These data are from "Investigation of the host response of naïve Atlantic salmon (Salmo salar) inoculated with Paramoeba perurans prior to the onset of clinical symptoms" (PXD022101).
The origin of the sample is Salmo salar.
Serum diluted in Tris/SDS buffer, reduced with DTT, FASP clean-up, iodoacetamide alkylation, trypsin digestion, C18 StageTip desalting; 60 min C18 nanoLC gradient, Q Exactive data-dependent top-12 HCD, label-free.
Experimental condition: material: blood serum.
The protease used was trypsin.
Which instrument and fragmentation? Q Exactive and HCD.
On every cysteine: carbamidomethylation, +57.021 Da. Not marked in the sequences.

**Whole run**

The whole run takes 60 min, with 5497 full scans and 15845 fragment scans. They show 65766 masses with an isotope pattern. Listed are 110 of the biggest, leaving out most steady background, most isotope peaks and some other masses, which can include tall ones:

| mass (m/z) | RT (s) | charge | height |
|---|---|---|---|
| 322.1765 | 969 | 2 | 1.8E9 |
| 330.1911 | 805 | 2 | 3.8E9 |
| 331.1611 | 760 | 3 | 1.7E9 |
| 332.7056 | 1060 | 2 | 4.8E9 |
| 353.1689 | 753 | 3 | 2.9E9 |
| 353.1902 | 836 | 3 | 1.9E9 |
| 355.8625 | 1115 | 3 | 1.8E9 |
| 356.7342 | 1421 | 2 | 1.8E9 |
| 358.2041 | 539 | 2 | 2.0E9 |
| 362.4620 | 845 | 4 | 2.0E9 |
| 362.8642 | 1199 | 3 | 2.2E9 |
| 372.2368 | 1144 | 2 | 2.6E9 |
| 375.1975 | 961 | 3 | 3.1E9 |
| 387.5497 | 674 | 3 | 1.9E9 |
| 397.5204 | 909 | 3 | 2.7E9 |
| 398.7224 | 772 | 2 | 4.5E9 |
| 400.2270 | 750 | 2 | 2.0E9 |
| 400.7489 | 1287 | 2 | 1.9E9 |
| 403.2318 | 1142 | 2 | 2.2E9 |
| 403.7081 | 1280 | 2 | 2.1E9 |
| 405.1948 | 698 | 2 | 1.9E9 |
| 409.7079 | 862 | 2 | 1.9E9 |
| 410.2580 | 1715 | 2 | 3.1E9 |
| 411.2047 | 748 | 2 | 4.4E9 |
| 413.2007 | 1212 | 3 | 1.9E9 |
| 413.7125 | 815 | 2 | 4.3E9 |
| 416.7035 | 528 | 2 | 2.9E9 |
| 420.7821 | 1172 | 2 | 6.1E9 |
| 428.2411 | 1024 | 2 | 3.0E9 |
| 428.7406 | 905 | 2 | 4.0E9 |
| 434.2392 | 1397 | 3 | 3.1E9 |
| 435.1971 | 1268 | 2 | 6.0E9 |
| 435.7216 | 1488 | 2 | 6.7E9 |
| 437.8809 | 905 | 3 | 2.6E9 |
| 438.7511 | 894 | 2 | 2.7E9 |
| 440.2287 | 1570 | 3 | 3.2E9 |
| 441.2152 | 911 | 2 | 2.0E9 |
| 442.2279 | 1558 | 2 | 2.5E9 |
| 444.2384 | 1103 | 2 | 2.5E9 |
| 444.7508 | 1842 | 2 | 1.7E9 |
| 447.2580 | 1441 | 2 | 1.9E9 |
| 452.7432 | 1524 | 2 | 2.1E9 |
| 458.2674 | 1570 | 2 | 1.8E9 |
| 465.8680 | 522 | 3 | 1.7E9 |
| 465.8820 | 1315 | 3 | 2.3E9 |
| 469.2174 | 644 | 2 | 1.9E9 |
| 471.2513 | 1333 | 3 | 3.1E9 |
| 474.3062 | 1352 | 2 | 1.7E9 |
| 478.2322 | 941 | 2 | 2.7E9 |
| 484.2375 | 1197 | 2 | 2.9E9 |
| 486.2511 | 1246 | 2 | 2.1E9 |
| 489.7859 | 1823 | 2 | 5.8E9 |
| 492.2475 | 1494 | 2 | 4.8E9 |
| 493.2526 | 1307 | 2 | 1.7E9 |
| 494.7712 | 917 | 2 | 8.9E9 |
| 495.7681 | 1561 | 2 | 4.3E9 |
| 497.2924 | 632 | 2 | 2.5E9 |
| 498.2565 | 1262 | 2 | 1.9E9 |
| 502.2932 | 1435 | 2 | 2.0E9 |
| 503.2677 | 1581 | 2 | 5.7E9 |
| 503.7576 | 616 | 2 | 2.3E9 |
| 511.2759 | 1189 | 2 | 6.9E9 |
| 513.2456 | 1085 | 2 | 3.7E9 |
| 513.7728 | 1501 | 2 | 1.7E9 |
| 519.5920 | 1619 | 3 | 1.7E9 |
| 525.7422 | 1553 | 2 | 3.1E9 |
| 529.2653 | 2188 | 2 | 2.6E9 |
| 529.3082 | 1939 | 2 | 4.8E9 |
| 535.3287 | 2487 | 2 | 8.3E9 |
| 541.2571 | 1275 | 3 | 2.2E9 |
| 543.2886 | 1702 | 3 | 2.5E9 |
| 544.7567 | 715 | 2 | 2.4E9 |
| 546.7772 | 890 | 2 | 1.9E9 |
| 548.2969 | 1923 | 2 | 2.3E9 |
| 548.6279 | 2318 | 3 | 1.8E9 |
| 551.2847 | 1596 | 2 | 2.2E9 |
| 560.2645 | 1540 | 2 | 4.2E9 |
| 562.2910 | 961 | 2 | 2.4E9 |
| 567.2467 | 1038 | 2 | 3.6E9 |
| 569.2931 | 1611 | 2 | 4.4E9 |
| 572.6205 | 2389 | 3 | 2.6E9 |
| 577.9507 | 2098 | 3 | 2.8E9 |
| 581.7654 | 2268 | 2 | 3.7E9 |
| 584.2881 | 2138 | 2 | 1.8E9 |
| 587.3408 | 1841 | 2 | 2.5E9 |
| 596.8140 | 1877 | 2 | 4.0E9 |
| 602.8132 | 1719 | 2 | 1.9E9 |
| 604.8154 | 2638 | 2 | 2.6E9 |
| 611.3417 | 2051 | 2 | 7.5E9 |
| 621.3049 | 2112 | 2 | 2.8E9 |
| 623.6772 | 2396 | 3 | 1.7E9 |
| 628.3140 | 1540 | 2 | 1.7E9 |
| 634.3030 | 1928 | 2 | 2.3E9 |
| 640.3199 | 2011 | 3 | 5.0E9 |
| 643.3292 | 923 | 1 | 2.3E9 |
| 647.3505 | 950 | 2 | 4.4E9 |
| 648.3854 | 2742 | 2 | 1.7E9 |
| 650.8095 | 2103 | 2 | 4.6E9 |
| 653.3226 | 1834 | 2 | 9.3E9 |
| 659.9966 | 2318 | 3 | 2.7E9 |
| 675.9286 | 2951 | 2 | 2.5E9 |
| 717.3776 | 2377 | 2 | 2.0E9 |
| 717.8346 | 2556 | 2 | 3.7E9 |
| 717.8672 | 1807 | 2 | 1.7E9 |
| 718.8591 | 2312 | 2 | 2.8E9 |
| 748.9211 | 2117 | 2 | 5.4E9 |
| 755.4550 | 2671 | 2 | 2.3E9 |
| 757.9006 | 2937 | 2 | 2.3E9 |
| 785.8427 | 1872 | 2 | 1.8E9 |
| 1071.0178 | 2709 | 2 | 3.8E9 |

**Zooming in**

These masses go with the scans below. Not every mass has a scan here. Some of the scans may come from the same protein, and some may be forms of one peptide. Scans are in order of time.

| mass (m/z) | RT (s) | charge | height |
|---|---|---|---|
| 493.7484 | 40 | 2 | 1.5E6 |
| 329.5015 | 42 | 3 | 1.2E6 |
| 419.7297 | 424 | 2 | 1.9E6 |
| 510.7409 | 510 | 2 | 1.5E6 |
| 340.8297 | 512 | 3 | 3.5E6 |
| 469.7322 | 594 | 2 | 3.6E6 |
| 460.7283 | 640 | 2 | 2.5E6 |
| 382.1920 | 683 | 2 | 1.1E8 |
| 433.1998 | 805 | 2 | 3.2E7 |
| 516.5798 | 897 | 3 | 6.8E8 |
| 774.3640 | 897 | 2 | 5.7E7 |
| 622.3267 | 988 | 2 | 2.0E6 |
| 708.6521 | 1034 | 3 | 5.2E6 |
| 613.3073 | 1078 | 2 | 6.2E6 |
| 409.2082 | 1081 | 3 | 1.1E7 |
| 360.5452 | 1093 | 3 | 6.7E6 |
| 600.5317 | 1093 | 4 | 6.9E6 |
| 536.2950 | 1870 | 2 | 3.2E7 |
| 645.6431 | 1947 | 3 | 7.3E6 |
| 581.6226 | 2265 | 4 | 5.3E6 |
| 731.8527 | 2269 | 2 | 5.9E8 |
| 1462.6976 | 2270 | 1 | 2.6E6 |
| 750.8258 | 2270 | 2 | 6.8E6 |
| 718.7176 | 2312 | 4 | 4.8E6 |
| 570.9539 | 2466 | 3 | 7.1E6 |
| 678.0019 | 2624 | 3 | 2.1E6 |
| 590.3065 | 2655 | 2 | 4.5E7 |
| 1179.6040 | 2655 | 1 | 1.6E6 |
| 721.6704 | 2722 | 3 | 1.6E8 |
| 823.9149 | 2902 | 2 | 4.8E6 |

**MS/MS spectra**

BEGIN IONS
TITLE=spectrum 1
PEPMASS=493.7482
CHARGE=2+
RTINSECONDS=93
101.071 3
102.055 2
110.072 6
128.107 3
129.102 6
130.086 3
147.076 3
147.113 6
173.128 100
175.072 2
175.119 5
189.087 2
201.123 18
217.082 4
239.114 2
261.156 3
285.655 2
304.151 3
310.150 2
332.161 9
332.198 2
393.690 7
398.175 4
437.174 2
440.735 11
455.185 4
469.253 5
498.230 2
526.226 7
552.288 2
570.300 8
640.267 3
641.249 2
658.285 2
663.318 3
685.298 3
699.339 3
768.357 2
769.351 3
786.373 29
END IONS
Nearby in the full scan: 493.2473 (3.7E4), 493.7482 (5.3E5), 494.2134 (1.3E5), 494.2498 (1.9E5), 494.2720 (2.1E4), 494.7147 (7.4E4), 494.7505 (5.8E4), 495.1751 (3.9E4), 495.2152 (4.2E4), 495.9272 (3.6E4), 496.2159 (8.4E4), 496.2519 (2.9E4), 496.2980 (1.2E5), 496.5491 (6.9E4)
Candidate: SLSETHANK, 0.99
Source protein: a variant or close relative of Hemoglobin subunit beta-1 (HBB1, C0H824)
Fragment assignments: 102.055 [immonium E], 110.072 [immonium H], 129.102 [y1-H2O], 130.086 [y1-NH3], 147.113 [y1], 173.128 [a2], 189.087 [int(SE-CO)], 201.123 [b2], 217.082 [int(SE)], 239.114 [int(TH)], 261.156 [y2], 285.655 [y5^2], 310.150 [int(THA)], 393.690 [y7^2], 455.185 [int(SETH)], 469.253 [y4], 552.288 [y5-H2O], 570.300 [y5], 699.339 [y6], 768.357 [y7-H2O], 769.351 [y7-NH3], 786.373 [y7]

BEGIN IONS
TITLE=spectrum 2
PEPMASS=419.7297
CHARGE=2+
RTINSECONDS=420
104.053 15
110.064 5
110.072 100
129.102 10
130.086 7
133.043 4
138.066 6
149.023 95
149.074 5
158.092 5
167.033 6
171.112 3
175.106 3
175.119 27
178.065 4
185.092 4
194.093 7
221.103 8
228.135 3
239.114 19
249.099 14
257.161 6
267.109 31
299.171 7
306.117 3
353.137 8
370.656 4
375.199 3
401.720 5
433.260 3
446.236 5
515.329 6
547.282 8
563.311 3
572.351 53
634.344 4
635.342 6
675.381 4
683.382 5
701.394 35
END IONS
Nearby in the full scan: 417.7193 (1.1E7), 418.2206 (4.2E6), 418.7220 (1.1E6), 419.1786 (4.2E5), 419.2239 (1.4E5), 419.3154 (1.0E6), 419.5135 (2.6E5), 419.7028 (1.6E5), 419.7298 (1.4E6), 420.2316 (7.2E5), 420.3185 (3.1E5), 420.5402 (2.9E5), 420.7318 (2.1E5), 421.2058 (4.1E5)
Candidate: HEGAVAVR, 0.99
Source protein: Vitamin K-dependent protein S isoform X1 (LOC106612582, A0A1S3SYC9)
Fragment assignments: 110.072 [immonium H], 158.092 [y1-NH3], 171.112 [int(AV)], 175.119 [y1], 228.135 [int(GAV)], 239.114 [a2], 249.099 [b2-H2O], 257.161 [y2-NH3], 267.109 [b2], 299.171 [int(GAVA)], 306.117 [b3-H2O], 515.329 [y5], 572.351 [y6], 683.382 [y7-H2O], 701.394 [y7]

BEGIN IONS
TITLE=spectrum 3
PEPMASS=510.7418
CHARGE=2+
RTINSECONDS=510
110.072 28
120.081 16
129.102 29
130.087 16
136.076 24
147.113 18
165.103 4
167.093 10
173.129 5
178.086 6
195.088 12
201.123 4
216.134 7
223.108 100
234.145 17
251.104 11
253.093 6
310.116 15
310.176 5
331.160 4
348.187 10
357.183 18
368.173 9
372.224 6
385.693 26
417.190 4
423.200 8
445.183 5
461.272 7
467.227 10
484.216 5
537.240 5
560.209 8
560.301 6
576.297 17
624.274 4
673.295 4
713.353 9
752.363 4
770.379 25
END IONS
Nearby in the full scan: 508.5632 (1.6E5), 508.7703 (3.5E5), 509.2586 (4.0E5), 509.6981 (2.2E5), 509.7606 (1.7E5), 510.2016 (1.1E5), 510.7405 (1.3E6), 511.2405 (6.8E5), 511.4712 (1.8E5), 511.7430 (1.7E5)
Candidate: SYGHDINSK, 0.99
Source protein: Multiple inositol polyphosphate phosphatase 1 (LOC106577007, A0A1S3N460)
Fragment assignments: 110.072 [immonium H], 129.102 [y1-H2O], 130.087 [y1-NH3], 136.076 [immonium Y], 147.113 [y1], 167.093 [int(GH-CO)], 195.088 [int(GH)], 216.134 [y2-H2O], 223.108 [a2], 234.145 [y2], 251.104 [b2], 253.093 [int(HD)], 310.116 [int(GHD)], 331.160 [y3-NH3], 348.187 [y3], 357.183 [y6^2], 385.693 [y7^2], 417.190 [a4], 423.200 [int(GHDI)], 445.183 [b4], 461.272 [y4], 467.227 [y8^2], 560.209 [b5], 576.297 [y5], 673.295 [b6], 713.353 [y6], 752.363 [y7-H2O], 770.379 [y7]

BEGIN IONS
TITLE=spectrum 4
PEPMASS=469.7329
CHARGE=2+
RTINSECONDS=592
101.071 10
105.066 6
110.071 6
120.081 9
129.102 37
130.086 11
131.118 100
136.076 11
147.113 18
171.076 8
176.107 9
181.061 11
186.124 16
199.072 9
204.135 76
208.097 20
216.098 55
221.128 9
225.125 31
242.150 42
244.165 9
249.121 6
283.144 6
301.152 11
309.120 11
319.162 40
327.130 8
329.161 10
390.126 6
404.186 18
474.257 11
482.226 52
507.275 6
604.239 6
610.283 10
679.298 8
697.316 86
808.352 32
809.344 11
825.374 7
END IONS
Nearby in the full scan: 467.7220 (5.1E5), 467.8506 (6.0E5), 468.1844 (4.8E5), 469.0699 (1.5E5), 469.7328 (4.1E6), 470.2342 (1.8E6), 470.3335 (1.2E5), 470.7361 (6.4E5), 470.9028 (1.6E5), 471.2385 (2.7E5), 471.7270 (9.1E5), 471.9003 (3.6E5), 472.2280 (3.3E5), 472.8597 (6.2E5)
Candidate: LQSQYN[+0.9840]GK, 0.99
Source protein: Alpha-2-macroglobulin isoform X2 (LOC106612536, A0ABM3FAW6)
Fragment assignments: 101.071 [immonium Q], 129.102 [y1-H2O], 130.086 [y1-NH3], 136.076 [immonium Y], 147.113 [y1], 186.124 [y2-H2O], 204.135 [y2], 216.098 [int(QS)], 225.125 [b2-NH3], 242.150 [b2], 301.152 [y3-H2O], 319.162 [y3], 404.186 [y7-H2O^2], 482.226 [y4], 610.283 [y5], 697.316 [y6], 808.352 [y7-NH3], 825.374 [y7]

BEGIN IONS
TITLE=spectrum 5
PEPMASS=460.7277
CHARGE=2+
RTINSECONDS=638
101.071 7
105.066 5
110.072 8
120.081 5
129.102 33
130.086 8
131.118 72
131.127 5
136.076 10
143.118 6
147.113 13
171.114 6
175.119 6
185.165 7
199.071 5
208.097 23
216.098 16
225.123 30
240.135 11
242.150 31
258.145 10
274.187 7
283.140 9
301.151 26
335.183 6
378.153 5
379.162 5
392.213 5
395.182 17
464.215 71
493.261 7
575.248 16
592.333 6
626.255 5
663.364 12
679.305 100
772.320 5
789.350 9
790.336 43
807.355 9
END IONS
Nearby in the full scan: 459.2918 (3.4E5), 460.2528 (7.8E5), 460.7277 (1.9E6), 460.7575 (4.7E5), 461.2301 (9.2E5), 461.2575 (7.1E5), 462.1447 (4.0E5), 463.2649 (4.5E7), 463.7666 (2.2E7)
Compared with scan 4, this peptide measures about 18.01 Da lighter. Recurring here: scan 4's b2 and y1. Shifted by that mass: scan 4's y3 to 301.151, y4 to 464.215, y6 to 679.305.
Candidate: LQSQYN[-17.0265]GK, 0.70
Source protein: Alpha-2-macroglobulin isoform X2 (LOC106612536, A0ABM3FAW6), if the peptide is right
Fragment assignments: 101.071 [immonium Q], 129.102 [y1-H2O], 130.086 [y1-NH3], 136.076 [immonium Y], 147.113 [y1], 216.098 [int(QS)], 225.123 [b2-NH3], 242.150 [b2], 283.140 [y3-H2O], 301.151 [y3], 379.162 [int(SQY)], 395.182 [y7-H2O^2], 464.215 [y4], 575.248 [y5-NH3], 679.305 [y6], 789.350 [y7-H2O], 790.336 [y7-NH3]

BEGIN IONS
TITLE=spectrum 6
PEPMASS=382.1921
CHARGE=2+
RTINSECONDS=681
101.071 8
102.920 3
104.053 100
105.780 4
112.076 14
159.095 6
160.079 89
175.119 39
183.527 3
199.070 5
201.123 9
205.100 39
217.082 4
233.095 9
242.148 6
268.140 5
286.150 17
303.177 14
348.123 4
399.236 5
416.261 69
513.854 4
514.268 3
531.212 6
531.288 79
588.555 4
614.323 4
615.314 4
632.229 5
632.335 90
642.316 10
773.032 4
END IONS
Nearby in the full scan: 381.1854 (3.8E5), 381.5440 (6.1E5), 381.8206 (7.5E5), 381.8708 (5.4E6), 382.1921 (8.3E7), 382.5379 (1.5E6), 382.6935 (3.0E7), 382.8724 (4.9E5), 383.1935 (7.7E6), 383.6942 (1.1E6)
Candidate: MTGIGER, 0.40
Source protein: Uncharacterized protein isoform X1 (LOC106586707, A0A1S3PR59), if the peptide is right
Fragment assignments: 104.053 [immonium M], 175.119 [y1], 205.100 [a2], 233.095 [b2], 286.150 [y2-H2O], 514.268 [y5-NH3], 531.288 [y5], 614.323 [y6-H2O], 615.314 [y6-NH3], 632.335 [y6]

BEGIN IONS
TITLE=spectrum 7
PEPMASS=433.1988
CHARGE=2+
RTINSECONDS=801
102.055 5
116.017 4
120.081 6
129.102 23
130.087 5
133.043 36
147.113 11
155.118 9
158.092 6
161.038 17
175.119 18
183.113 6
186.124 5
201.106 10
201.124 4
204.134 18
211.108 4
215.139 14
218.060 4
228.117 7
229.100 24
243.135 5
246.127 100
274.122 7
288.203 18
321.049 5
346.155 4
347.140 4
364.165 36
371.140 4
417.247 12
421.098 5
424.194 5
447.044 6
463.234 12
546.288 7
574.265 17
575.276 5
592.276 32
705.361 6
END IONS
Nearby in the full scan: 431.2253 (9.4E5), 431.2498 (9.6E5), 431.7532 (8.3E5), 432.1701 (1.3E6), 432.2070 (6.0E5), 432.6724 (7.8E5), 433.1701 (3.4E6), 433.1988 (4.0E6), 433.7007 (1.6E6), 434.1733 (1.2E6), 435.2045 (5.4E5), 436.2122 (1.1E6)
Candidate: CIEVCGK, 0.99
Source protein: Mannan-binding lectin serine protease 2 (LOC106597909, A0A1S3QWE3)
Fragment assignments: 102.055 [immonium E], 129.102 [y1-H2O], 130.087 [y1-NH3], 133.043 [a1], 147.113 [y1], 186.124 [y2-H2O], 204.134 [y2], 215.139 [int(IE-CO)], 218.060 [int(CG)], 243.135 [int(IE)], 246.127 [a2], 274.122 [b2], 346.155 [y3-H2O], 347.140 [y3-NH3], 364.165 [y3], 424.194 [precursor-H2O^2], 463.234 [y4], 574.265 [y5-H2O], 592.276 [y5], 705.361 [y6]

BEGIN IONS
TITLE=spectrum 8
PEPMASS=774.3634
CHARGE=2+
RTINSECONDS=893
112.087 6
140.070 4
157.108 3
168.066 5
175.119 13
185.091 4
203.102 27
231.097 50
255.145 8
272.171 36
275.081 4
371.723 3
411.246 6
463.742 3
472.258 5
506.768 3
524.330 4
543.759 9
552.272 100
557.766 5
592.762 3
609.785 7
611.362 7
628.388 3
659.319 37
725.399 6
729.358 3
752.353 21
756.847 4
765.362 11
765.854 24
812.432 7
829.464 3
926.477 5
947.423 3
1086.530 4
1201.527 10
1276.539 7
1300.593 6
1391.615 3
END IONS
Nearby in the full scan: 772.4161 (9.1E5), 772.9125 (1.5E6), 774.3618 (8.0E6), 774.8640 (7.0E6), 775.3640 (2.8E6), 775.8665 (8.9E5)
Candidate: TEVDCNSNSLRPR, 0.99
Source protein: Alpha-2-macroglobulin isoform X2 (LOC106612536, A0ABM3FAW6)
Fragment assignments: 112.087 [immonium R-NH3], 157.108 [y1-H2O], 175.119 [y1], 203.102 [a2], 231.097 [b2], 255.145 [y2-NH3], 272.171 [y2], 275.081 [int(CN)], 371.723 [y6^2], 411.246 [y3-NH3], 463.742 [y8-NH3^2], 472.258 [y8^2], 524.330 [y4-NH3], 543.759 [y9-NH3^2], 552.272 [y9^2], 609.785 [y10^2], 611.362 [y5-NH3], 628.388 [y5], 659.319 [y11^2], 725.399 [y6-NH3], 765.362 [precursor-H2O^2], 765.854 [precursor-NH3^2], 812.432 [y7-NH3], 829.464 [y7], 926.477 [y8-NH3], 1201.527 [y10-NH3]

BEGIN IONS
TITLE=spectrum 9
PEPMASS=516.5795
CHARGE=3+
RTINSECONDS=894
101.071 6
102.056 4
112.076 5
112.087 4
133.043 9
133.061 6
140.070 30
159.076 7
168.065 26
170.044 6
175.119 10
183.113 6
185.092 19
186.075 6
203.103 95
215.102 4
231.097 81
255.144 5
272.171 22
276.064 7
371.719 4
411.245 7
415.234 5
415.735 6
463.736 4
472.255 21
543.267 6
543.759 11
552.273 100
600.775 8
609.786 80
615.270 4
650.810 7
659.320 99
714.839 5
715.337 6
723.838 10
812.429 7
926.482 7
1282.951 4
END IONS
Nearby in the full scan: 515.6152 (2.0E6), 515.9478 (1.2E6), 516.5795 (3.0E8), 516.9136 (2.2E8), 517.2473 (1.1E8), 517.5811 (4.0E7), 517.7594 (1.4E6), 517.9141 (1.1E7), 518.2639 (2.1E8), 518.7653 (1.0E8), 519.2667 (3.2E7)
The same neutral mass as scan 8, in a different charge state and at about the same time. Recurring here: scan 8's b2, y1, y2, y6^2, y8^2, y9^2, y10^2 and y11^2.
Candidate: TEVDCNSNSLRPR, 0.99
Source protein: Alpha-2-macroglobulin isoform X2 (LOC106612536, A0ABM3FAW6)
Fragment assignments: 102.056 [immonium E], 112.087 [immonium R-NH3], 133.043 [immonium C(cam)], 175.119 [y1], 203.103 [a2], 215.102 [int(VD)], 231.097 [b2], 255.144 [y2-NH3], 272.171 [y2], 276.064 [int(DC)], 371.719 [y6^2], 411.245 [y3-NH3], 415.234 [y7^2], 472.255 [y8^2], 543.267 [y9-H2O^2], 543.759 [y9-NH3^2], 552.273 [y9^2], 600.775 [y10-H2O^2], 609.786 [y10^2], 650.810 [y11-NH3^2], 659.320 [y11^2], 714.839 [y12-H2O^2], 715.337 [y12-H2O^2 isotope], 723.838 [y12^2], 812.429 [y7-NH3], 926.482 [y8-NH3]

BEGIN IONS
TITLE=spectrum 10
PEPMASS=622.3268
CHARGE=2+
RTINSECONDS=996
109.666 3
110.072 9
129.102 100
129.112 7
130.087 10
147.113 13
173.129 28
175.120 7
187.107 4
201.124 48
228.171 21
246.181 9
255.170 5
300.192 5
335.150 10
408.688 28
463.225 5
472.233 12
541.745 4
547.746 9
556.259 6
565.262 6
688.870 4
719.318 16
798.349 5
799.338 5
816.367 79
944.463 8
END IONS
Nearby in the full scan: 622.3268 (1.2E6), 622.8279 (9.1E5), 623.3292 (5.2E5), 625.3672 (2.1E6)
Candidate: SLVKPPSAECR, 0.99
Source protein: Multiple inositol polyphosphate phosphatase 1 (LOC106577007, A0A1S3N460)
Fragment assignments: 173.129 [a2], 175.120 [y1], 201.124 [b2], 228.171 [int(VK)], 300.192 [b3], 335.150 [y2], 408.688 [y7^2], 719.318 [y6], 799.338 [y7-NH3], 816.367 [y7], 944.463 [y8]

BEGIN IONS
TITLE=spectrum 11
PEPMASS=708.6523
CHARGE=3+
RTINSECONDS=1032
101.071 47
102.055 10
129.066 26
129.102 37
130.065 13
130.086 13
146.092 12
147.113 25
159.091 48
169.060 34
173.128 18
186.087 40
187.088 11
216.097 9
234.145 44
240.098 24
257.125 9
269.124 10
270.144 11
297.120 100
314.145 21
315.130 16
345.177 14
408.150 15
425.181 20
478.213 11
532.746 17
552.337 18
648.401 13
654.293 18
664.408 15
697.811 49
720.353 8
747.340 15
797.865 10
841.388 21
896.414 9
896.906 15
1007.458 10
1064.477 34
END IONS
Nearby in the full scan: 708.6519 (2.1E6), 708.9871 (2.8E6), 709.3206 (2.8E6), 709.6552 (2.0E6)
Candidate: EGQQSTVSGWGGTENKDESK, 0.99
Source protein: Mannan-binding lectin serine protease 2 (LOC106597909, A0A1S3QWE3)
Fragment assignments: 101.071 [immonium Q], 102.055 [a1], 129.102 [y1-H2O], 130.086 [y1-NH3], 147.113 [y1], 159.091 [immonium W], 169.060 [b2-H2O], 186.087 [int(GQ)], 216.097 [int(QS)], 234.145 [y2], 257.125 [int(QQ)], 297.120 [b3-H2O], 314.145 [int(GQQ)], 315.130 [b3], 345.177 [y3-H2O], 425.181 [b4-H2O], 478.213 [y4], 532.746 [y10^2], 654.293 [y12^2], 697.811 [y13^2], 720.353 [y6], 747.340 [y14^2], 797.865 [y15^2], 841.388 [y16^2], 896.414 [y17-H2O^2], 896.906 [y17-NH3^2], 1007.458 [y9], 1064.477 [y10]

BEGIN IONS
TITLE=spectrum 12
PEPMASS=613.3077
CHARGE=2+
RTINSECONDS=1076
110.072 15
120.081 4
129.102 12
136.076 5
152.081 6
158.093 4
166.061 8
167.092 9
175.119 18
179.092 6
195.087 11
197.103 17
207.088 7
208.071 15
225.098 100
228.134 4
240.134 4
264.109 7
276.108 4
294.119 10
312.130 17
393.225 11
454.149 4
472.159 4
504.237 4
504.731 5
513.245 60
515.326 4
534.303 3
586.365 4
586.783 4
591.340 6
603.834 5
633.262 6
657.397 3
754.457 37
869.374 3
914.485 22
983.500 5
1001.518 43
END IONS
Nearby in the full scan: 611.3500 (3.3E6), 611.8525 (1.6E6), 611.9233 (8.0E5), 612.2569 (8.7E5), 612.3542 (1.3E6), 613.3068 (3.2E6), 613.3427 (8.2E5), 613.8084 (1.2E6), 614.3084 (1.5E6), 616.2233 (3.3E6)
Candidate: SHSCPAALNIR, 0.99
Source protein: Vitamin K-dependent protein S isoform X1 (LOC106612582, A0A1S3SYC9)
Fragment assignments: 110.072 [immonium H], 158.093 [y1-NH3], 175.119 [y1], 197.103 [a2], 207.088 [b2-H2O], 225.098 [b2], 228.134 [int(LN)], 240.134 [int(PAA)], 276.108 [b5-H2O^2], 294.119 [b3-H2O], 312.130 [b3], 454.149 [b4-H2O], 472.159 [b4], 515.326 [y4], 586.365 [y5], 657.397 [y6], 754.457 [y7], 914.485 [y8], 983.500 [y9-H2O], 1001.518 [y9]

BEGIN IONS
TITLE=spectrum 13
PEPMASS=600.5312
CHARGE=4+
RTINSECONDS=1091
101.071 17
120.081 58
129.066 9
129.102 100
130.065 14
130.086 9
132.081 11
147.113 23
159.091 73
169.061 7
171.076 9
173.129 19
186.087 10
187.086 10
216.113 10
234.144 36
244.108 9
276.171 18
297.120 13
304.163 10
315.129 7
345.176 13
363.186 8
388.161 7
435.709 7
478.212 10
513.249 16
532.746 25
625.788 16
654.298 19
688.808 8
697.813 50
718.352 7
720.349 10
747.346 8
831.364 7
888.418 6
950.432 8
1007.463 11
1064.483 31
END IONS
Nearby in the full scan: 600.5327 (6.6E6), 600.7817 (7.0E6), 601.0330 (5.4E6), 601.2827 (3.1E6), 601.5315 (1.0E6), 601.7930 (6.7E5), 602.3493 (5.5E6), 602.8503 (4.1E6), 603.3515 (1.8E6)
Compared with scan 11, the neutral mass is about 275.16 Da heavier. Recurring here: that scan's y4, y6, y9, y10, y10^2, y12^2, y13^2 and y14^2.
Candidate: FKEGQQSTVSGWGGTENKDESK, 0.99
Source protein: Mannan-binding lectin serine protease 2 (LOC106597909, A0A1S3QWE3)
Fragment assignments: 101.071 [immonium Q], 120.081 [immonium F], 129.102 [y1-H2O], 130.086 [y1-NH3], 147.113 [y1], 159.091 [immonium W], 186.087 [int(GQ)], 216.113 [int(GW-CO)], 234.144 [y2], 244.108 [int(GW)], 276.171 [b2], 297.120 [int(EGQ-H2O)], 315.129 [int(EGQ)], 345.176 [y3-H2O], 363.186 [y3], 388.161 [int(SGWG)], 478.212 [y4], 532.746 [y10^2], 625.788 [y11^2], 654.298 [y12^2], 688.808 [y13-H2O^2], 697.813 [y13^2], 718.352 [b6], 720.349 [y6], 747.346 [y14^2], 888.418 [b8-H2O], 1007.463 [y9], 1064.483 [y10]

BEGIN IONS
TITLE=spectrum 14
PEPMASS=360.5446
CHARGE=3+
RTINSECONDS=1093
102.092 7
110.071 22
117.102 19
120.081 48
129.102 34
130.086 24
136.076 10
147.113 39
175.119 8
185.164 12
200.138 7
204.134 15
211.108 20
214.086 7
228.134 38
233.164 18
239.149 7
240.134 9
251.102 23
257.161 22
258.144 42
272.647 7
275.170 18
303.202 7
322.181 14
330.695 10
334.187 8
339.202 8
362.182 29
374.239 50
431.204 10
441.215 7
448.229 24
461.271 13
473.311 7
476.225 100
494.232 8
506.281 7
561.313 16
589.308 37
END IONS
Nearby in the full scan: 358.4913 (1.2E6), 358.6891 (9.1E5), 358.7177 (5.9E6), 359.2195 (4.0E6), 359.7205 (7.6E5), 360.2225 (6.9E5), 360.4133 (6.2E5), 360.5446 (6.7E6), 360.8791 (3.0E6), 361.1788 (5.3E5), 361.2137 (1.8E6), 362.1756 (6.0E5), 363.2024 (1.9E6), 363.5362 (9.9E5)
Candidate: ELHNLVVQK, 0.99
Source protein: Multiple inositol polyphosphate phosphatase 1 (LOC106577007, A0A1S3N460)
Fragment assignments: 110.071 [immonium H], 129.102 [y1-H2O], 130.086 [y1-NH3], 147.113 [y1], 200.138 [int(NL-CO)], 228.134 [int(NL)], 257.161 [y2-H2O], 258.144 [y2-NH3], 275.170 [y2], 362.182 [b3-H2O], 374.239 [y3], 473.311 [y4], 476.225 [b4-H2O], 494.232 [b4], 589.308 [b5-H2O]

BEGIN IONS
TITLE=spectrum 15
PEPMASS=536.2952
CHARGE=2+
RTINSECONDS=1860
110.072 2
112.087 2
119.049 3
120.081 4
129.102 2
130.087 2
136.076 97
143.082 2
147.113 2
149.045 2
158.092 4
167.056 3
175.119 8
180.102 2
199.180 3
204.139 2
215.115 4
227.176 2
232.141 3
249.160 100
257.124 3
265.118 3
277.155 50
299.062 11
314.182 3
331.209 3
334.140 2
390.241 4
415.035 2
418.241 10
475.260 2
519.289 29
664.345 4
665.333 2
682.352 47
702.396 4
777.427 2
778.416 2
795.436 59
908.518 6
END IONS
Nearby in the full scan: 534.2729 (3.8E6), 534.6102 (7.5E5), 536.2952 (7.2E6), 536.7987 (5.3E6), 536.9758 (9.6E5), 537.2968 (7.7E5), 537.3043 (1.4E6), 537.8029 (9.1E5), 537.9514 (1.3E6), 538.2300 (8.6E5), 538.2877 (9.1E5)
Candidate: YLLYTSVGR, 0.99
Source protein: Mannan-binding lectin serine protease 2 (LOC106597909, A0A1S3QWE3)
Fragment assignments: 112.087 [immonium R-NH3], 136.076 [immonium Y], 158.092 [y1-NH3], 175.119 [y1], 199.180 [int(LL-CO)], 215.115 [y2-NH3], 227.176 [int(LL)], 232.141 [y2], 249.160 [a2], 265.118 [int(YT)], 277.155 [b2], 314.182 [y3-NH3], 331.209 [y3], 390.241 [b3], 418.241 [y4], 519.289 [y5], 664.345 [y6-H2O], 665.333 [y6-NH3], 682.352 [y6], 777.427 [y7-H2O], 778.416 [y7-NH3], 795.436 [y7], 908.518 [y8]

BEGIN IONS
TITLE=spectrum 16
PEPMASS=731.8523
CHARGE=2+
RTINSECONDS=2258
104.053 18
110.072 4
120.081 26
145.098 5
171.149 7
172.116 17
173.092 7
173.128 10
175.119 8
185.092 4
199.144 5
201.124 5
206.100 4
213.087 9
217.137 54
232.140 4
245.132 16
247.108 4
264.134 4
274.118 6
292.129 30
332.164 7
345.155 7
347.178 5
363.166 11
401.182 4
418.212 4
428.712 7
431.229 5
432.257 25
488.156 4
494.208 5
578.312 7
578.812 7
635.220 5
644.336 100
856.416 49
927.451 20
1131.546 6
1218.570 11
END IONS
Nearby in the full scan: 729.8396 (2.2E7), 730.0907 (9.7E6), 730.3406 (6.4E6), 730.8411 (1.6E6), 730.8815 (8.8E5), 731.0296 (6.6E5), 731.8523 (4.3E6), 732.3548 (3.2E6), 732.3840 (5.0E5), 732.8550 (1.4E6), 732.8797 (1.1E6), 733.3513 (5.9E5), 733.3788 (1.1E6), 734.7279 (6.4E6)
Candidate: MLSGFAPDPDSLGR, 0.99
Source protein: Alpha-2-macroglobulin isoform X2 (LOC106612536, A0ABM3FAW6)
Fragment assignments: 104.053 [immonium M], 120.081 [immonium F], 173.128 [int(LS-CO)], 175.119 [y1], 185.092 [int(PD-CO)], 201.124 [int(LS)], 213.087 [int(PD)], 217.137 [a2], 232.140 [y2], 245.132 [b2], 274.118 [int(SGF-H2O)], 292.129 [int(SGF)], 332.164 [b3], 363.166 [int(SGFA)], 428.712 [y8^2], 432.257 [y4], 644.336 [y6], 856.416 [y8], 927.451 [y9], 1131.546 [y11], 1218.570 [y12]

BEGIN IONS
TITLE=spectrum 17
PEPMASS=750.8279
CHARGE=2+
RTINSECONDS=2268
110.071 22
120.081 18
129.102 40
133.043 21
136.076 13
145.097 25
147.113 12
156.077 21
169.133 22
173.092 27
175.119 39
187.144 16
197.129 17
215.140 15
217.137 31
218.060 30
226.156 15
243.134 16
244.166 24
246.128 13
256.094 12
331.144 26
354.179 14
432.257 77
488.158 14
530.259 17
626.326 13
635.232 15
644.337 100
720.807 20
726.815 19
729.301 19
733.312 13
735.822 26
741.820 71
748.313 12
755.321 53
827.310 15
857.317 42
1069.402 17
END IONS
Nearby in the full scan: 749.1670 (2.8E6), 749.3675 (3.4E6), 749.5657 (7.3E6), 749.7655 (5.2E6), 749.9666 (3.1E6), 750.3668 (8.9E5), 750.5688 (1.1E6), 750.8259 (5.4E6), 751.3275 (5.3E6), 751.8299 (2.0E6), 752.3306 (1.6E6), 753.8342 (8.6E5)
Candidate: not identified

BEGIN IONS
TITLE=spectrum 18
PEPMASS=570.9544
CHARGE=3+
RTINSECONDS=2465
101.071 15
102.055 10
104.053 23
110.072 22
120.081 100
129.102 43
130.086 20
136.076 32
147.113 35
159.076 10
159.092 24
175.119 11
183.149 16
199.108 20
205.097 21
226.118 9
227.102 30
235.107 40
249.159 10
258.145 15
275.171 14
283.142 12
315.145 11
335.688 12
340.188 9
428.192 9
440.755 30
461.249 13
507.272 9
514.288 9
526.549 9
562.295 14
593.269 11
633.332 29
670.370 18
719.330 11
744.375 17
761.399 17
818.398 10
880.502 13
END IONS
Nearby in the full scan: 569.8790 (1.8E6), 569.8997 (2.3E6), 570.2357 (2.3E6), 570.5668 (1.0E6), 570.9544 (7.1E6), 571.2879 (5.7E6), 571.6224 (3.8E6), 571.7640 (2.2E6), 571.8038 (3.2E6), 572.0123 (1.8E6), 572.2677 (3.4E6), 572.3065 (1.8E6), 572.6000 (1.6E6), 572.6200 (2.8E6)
Candidate: FGASFTPEIQATWQK, 0.99
Source protein: Hemoglobin subunit beta-1 (HBB1, C0H824) (or a close relative)
Fragment assignments: 101.071 [immonium Q], 102.055 [immonium E], 120.081 [immonium F], 129.102 [y1-H2O], 130.086 [y1-NH3], 147.113 [y1], 159.076 [int(AS)], 159.092 [immonium W], 199.108 [int(TP)], 205.097 [b2], 227.102 [int(PE)], 235.107 [int(SF)], 258.145 [y2-NH3], 275.171 [y2], 315.145 [int(WQ)], 340.188 [int(PEI)], 461.249 [y3], 562.295 [y4], 593.269 [b6-H2O], 633.332 [y5], 744.375 [y6-NH3], 761.399 [y6]

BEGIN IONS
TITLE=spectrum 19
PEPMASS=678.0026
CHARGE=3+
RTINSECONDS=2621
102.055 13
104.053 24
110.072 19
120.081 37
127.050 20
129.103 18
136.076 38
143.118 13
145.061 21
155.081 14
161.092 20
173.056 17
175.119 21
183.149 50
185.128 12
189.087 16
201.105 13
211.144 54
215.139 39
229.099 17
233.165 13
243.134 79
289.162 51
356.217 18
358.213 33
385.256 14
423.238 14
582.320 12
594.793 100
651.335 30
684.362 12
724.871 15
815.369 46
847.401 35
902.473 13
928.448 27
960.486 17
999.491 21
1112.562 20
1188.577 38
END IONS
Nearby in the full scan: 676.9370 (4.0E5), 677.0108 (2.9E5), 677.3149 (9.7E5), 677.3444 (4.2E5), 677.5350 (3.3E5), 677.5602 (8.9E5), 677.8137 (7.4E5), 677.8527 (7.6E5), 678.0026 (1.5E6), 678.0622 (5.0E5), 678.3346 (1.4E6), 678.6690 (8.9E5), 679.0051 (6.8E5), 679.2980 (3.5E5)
Candidate: GDSGGPLFLPMLGSGNKDNR, 0.90
Source protein: Mannan-binding lectin serine protease 2 (LOC106597909, A0A1S3QWE3)
Fragment assignments: 104.053 [immonium M], 120.081 [immonium F], 145.061 [a2], 173.056 [b2], 175.119 [y1], 289.162 [y2], 358.213 [int(PLF)], 594.793 [y11^2], 651.335 [y12^2], 724.871 [y13^2], 847.401 [y8], 960.486 [y9], 1188.577 [y11]

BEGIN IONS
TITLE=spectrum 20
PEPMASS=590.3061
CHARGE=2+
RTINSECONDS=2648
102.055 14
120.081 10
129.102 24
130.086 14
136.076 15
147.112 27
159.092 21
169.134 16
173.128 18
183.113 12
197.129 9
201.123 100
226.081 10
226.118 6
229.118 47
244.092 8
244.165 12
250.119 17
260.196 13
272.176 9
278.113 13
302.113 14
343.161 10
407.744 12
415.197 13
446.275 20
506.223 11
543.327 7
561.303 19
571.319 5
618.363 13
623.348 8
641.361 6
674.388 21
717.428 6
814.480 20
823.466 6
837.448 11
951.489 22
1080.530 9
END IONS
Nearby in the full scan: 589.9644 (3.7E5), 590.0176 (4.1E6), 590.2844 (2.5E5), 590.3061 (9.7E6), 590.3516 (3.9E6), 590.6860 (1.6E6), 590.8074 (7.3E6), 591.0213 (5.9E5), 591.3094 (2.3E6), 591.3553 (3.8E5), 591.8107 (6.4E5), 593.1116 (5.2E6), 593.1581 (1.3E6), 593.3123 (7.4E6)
Candidate: VENYLDWIK, 0.99
Source protein: Mannan-binding lectin serine protease 2 (LOC106597909, A0A1S3QWE3)
Fragment assignments: 102.055 [immonium E], 129.102 [y1-H2O], 130.086 [y1-NH3], 136.076 [immonium Y], 147.112 [y1], 159.092 [immonium W], 201.123 [a2], 226.081 [int(EN-H2O)], 229.118 [b2], 244.092 [int(EN)], 250.119 [int(NY-CO)], 260.196 [y2], 278.113 [int(NY)], 302.113 [int(DW)], 343.161 [b3], 415.197 [int(LDW)], 446.275 [y3], 506.223 [b4], 561.303 [y4], 674.388 [y5], 837.448 [y6], 951.489 [y7], 1080.530 [y8]

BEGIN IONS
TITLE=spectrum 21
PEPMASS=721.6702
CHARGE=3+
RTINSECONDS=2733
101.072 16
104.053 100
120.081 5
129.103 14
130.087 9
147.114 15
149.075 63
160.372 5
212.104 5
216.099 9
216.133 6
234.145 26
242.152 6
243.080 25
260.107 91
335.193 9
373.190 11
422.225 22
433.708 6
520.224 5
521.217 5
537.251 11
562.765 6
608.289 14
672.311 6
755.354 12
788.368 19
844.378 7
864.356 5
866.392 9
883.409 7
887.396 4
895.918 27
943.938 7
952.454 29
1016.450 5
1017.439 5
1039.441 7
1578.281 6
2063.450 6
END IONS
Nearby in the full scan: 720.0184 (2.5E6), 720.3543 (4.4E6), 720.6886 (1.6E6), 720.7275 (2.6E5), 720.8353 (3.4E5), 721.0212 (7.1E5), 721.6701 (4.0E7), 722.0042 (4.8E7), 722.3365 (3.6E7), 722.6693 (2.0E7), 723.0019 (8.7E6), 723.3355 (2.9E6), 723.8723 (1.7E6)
Candidate: unassigned

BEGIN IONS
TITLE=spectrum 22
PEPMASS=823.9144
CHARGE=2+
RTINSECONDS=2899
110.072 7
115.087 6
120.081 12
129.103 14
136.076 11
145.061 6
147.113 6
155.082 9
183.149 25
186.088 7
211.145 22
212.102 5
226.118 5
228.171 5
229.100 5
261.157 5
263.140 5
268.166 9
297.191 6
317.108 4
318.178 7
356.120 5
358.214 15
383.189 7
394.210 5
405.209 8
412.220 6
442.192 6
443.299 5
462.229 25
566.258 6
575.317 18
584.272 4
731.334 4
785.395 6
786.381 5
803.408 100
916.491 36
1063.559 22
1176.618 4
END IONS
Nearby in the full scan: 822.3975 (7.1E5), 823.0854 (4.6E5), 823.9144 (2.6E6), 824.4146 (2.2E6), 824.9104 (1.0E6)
Against scan 19, the neutral mass is about 385.17 Da lighter. Moved by the same mass: scan 19's y8 to 462.229 (y5 here), y9 to 575.317 (y6 here), y11 to 803.408 (y8 here).
Candidate: GDSGGPLFLPMLGSGNK, 0.99
Source protein: Mannan-binding lectin serine protease 2 (LOC106597909, A0A1S3QWE3)
Fragment assignments: 120.081 [immonium F], 129.103 [y1-H2O], 145.061 [a2], 147.113 [y1], 155.082 [int(GP)], 183.149 [int(PL-CO)], 211.145 [int(PL)], 212.102 [int(GGP)], 229.100 [int(PM)], 261.157 [y2], 268.166 [int(GPL)], 317.108 [b4], 318.178 [y3], 356.120 [b5-H2O], 358.214 [int(PLF)], 405.209 [y4], 462.229 [y5], 566.258 [b7-H2O], 575.317 [y6], 584.272 [b7], 731.334 [b8], 785.395 [y8-H2O], 786.381 [y8-NH3], 803.408 [y8], 916.491 [y9], 1063.559 [y10]

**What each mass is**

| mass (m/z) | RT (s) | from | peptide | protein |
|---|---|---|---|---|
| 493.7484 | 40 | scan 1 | SLSETHANK | a variant or close relative of HBB1 |
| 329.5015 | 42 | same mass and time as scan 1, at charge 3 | SLSETHANK | a variant or close relative of HBB1 |
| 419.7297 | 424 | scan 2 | HEGAVAVR | Vitamin K-dependent protein S isoform X1 (A0A1S3SYC9) |
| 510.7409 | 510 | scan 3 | SYGHDINSK | Multiple inositol polyphosphate phosphatase 1 (A0A1S3N460) |
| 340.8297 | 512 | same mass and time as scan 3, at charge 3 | SYGHDINSK | Multiple inositol polyphosphate phosphatase 1 (A0A1S3N460) |
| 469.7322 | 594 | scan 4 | LQSQYN[+0.9840]GK | Alpha-2-macroglobulin isoform X2 (A0ABM3FAW6) |
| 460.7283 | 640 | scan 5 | LQSQYN[-17.0265]GK (uncertain) | Alpha-2-macroglobulin isoform X2 (A0ABM3FAW6), if the peptide is right |
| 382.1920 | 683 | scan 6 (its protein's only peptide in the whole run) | MTGIGER (only a guess) | Uncharacterized protein isoform X1 (A0A1S3PR59), if the peptide is right (rests on one peptide) |
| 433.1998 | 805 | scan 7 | CIEVCGK | Mannan-binding lectin serine protease 2 (A0A1S3QWE3) |
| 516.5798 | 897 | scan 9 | TEVDCNSNSLRPR | Alpha-2-macroglobulin isoform X2 (A0ABM3FAW6) |
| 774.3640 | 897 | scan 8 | TEVDCNSNSLRPR | Alpha-2-macroglobulin isoform X2 (A0ABM3FAW6) |
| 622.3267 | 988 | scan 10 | SLVKPPSAECR | Multiple inositol polyphosphate phosphatase 1 (A0A1S3N460) |
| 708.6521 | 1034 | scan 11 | EGQQSTVSGWGGTENKDESK | Mannan-binding lectin serine protease 2 (A0A1S3QWE3) |
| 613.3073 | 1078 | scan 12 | SHSCPAALNIR | Vitamin K-dependent protein S isoform X1 (A0A1S3SYC9) |
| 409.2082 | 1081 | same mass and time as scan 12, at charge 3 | SHSCPAALNIR | Vitamin K-dependent protein S isoform X1 (A0A1S3SYC9) |
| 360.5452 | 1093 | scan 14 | ELHNLVVQK | Multiple inositol polyphosphate phosphatase 1 (A0A1S3N460) |
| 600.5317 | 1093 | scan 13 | FKEGQQSTVSGWGGTENKDESK | Mannan-binding lectin serine protease 2 (A0A1S3QWE3) |
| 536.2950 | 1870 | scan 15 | YLLYTSVGR | Mannan-binding lectin serine protease 2 (A0A1S3QWE3) |
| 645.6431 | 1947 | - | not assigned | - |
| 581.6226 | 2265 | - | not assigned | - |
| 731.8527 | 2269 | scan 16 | MLSGFAPDPDSLGR | Alpha-2-macroglobulin isoform X2 (A0ABM3FAW6) |
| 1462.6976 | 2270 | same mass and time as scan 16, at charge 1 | MLSGFAPDPDSLGR | Alpha-2-macroglobulin isoform X2 (A0ABM3FAW6) |
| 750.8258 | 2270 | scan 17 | not assigned | - |
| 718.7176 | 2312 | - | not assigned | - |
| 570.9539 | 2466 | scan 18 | FGASFTPEIQATWQK | HBB1 (or a close relative) |
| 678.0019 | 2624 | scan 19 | GDSGGPLFLPMLGSGNKDNR | Mannan-binding lectin serine protease 2 (A0A1S3QWE3) |
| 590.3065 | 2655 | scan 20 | VENYLDWIK | Mannan-binding lectin serine protease 2 (A0A1S3QWE3) |
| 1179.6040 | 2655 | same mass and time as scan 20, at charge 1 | VENYLDWIK | Mannan-binding lectin serine protease 2 (A0A1S3QWE3) |
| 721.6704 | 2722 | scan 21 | not assigned | - |
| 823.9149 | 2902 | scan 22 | GDSGGPLFLPMLGSGNK | Mannan-binding lectin serine protease 2 (A0A1S3QWE3) |

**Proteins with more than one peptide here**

- Scans 1 and 18: 2 peptides of Hemoglobin subunit beta-1 (HBB1, C0H824) or of its close relatives.
- Scans 2 and 12: 2 peptides of Vitamin K-dependent protein S isoform X1 (LOC106612582, A0A1S3SYC9). These scans cover residues 154-161 and 415-425 of its 428 residues.
- Scans 3, 10 and 14: 3 peptides of Multiple inositol polyphosphate phosphatase 1 (LOC106577007, A0A1S3N460). These scans cover residues 64-74, 99-107 and 313-321 of its 467 residues.
- Scans 4, 8, 9 and 16: 3 peptides of Alpha-2-macroglobulin isoform X2 (LOC106612536, A0ABM3FAW6). These scans cover residues 1342-1354, 1359-1366 and 1379-1392 of its 1463 residues. Scan 5 may belong here too.
- Scans 7, 11, 13, 15, 19, 20 and 22: 7 peptides of Mannan-binding lectin serine protease 2 (LOC106597909, A0A1S3QWE3). These scans cover residues 416-422, 557-578, 585-593, 631-650 and 679-687 of its 696 residues.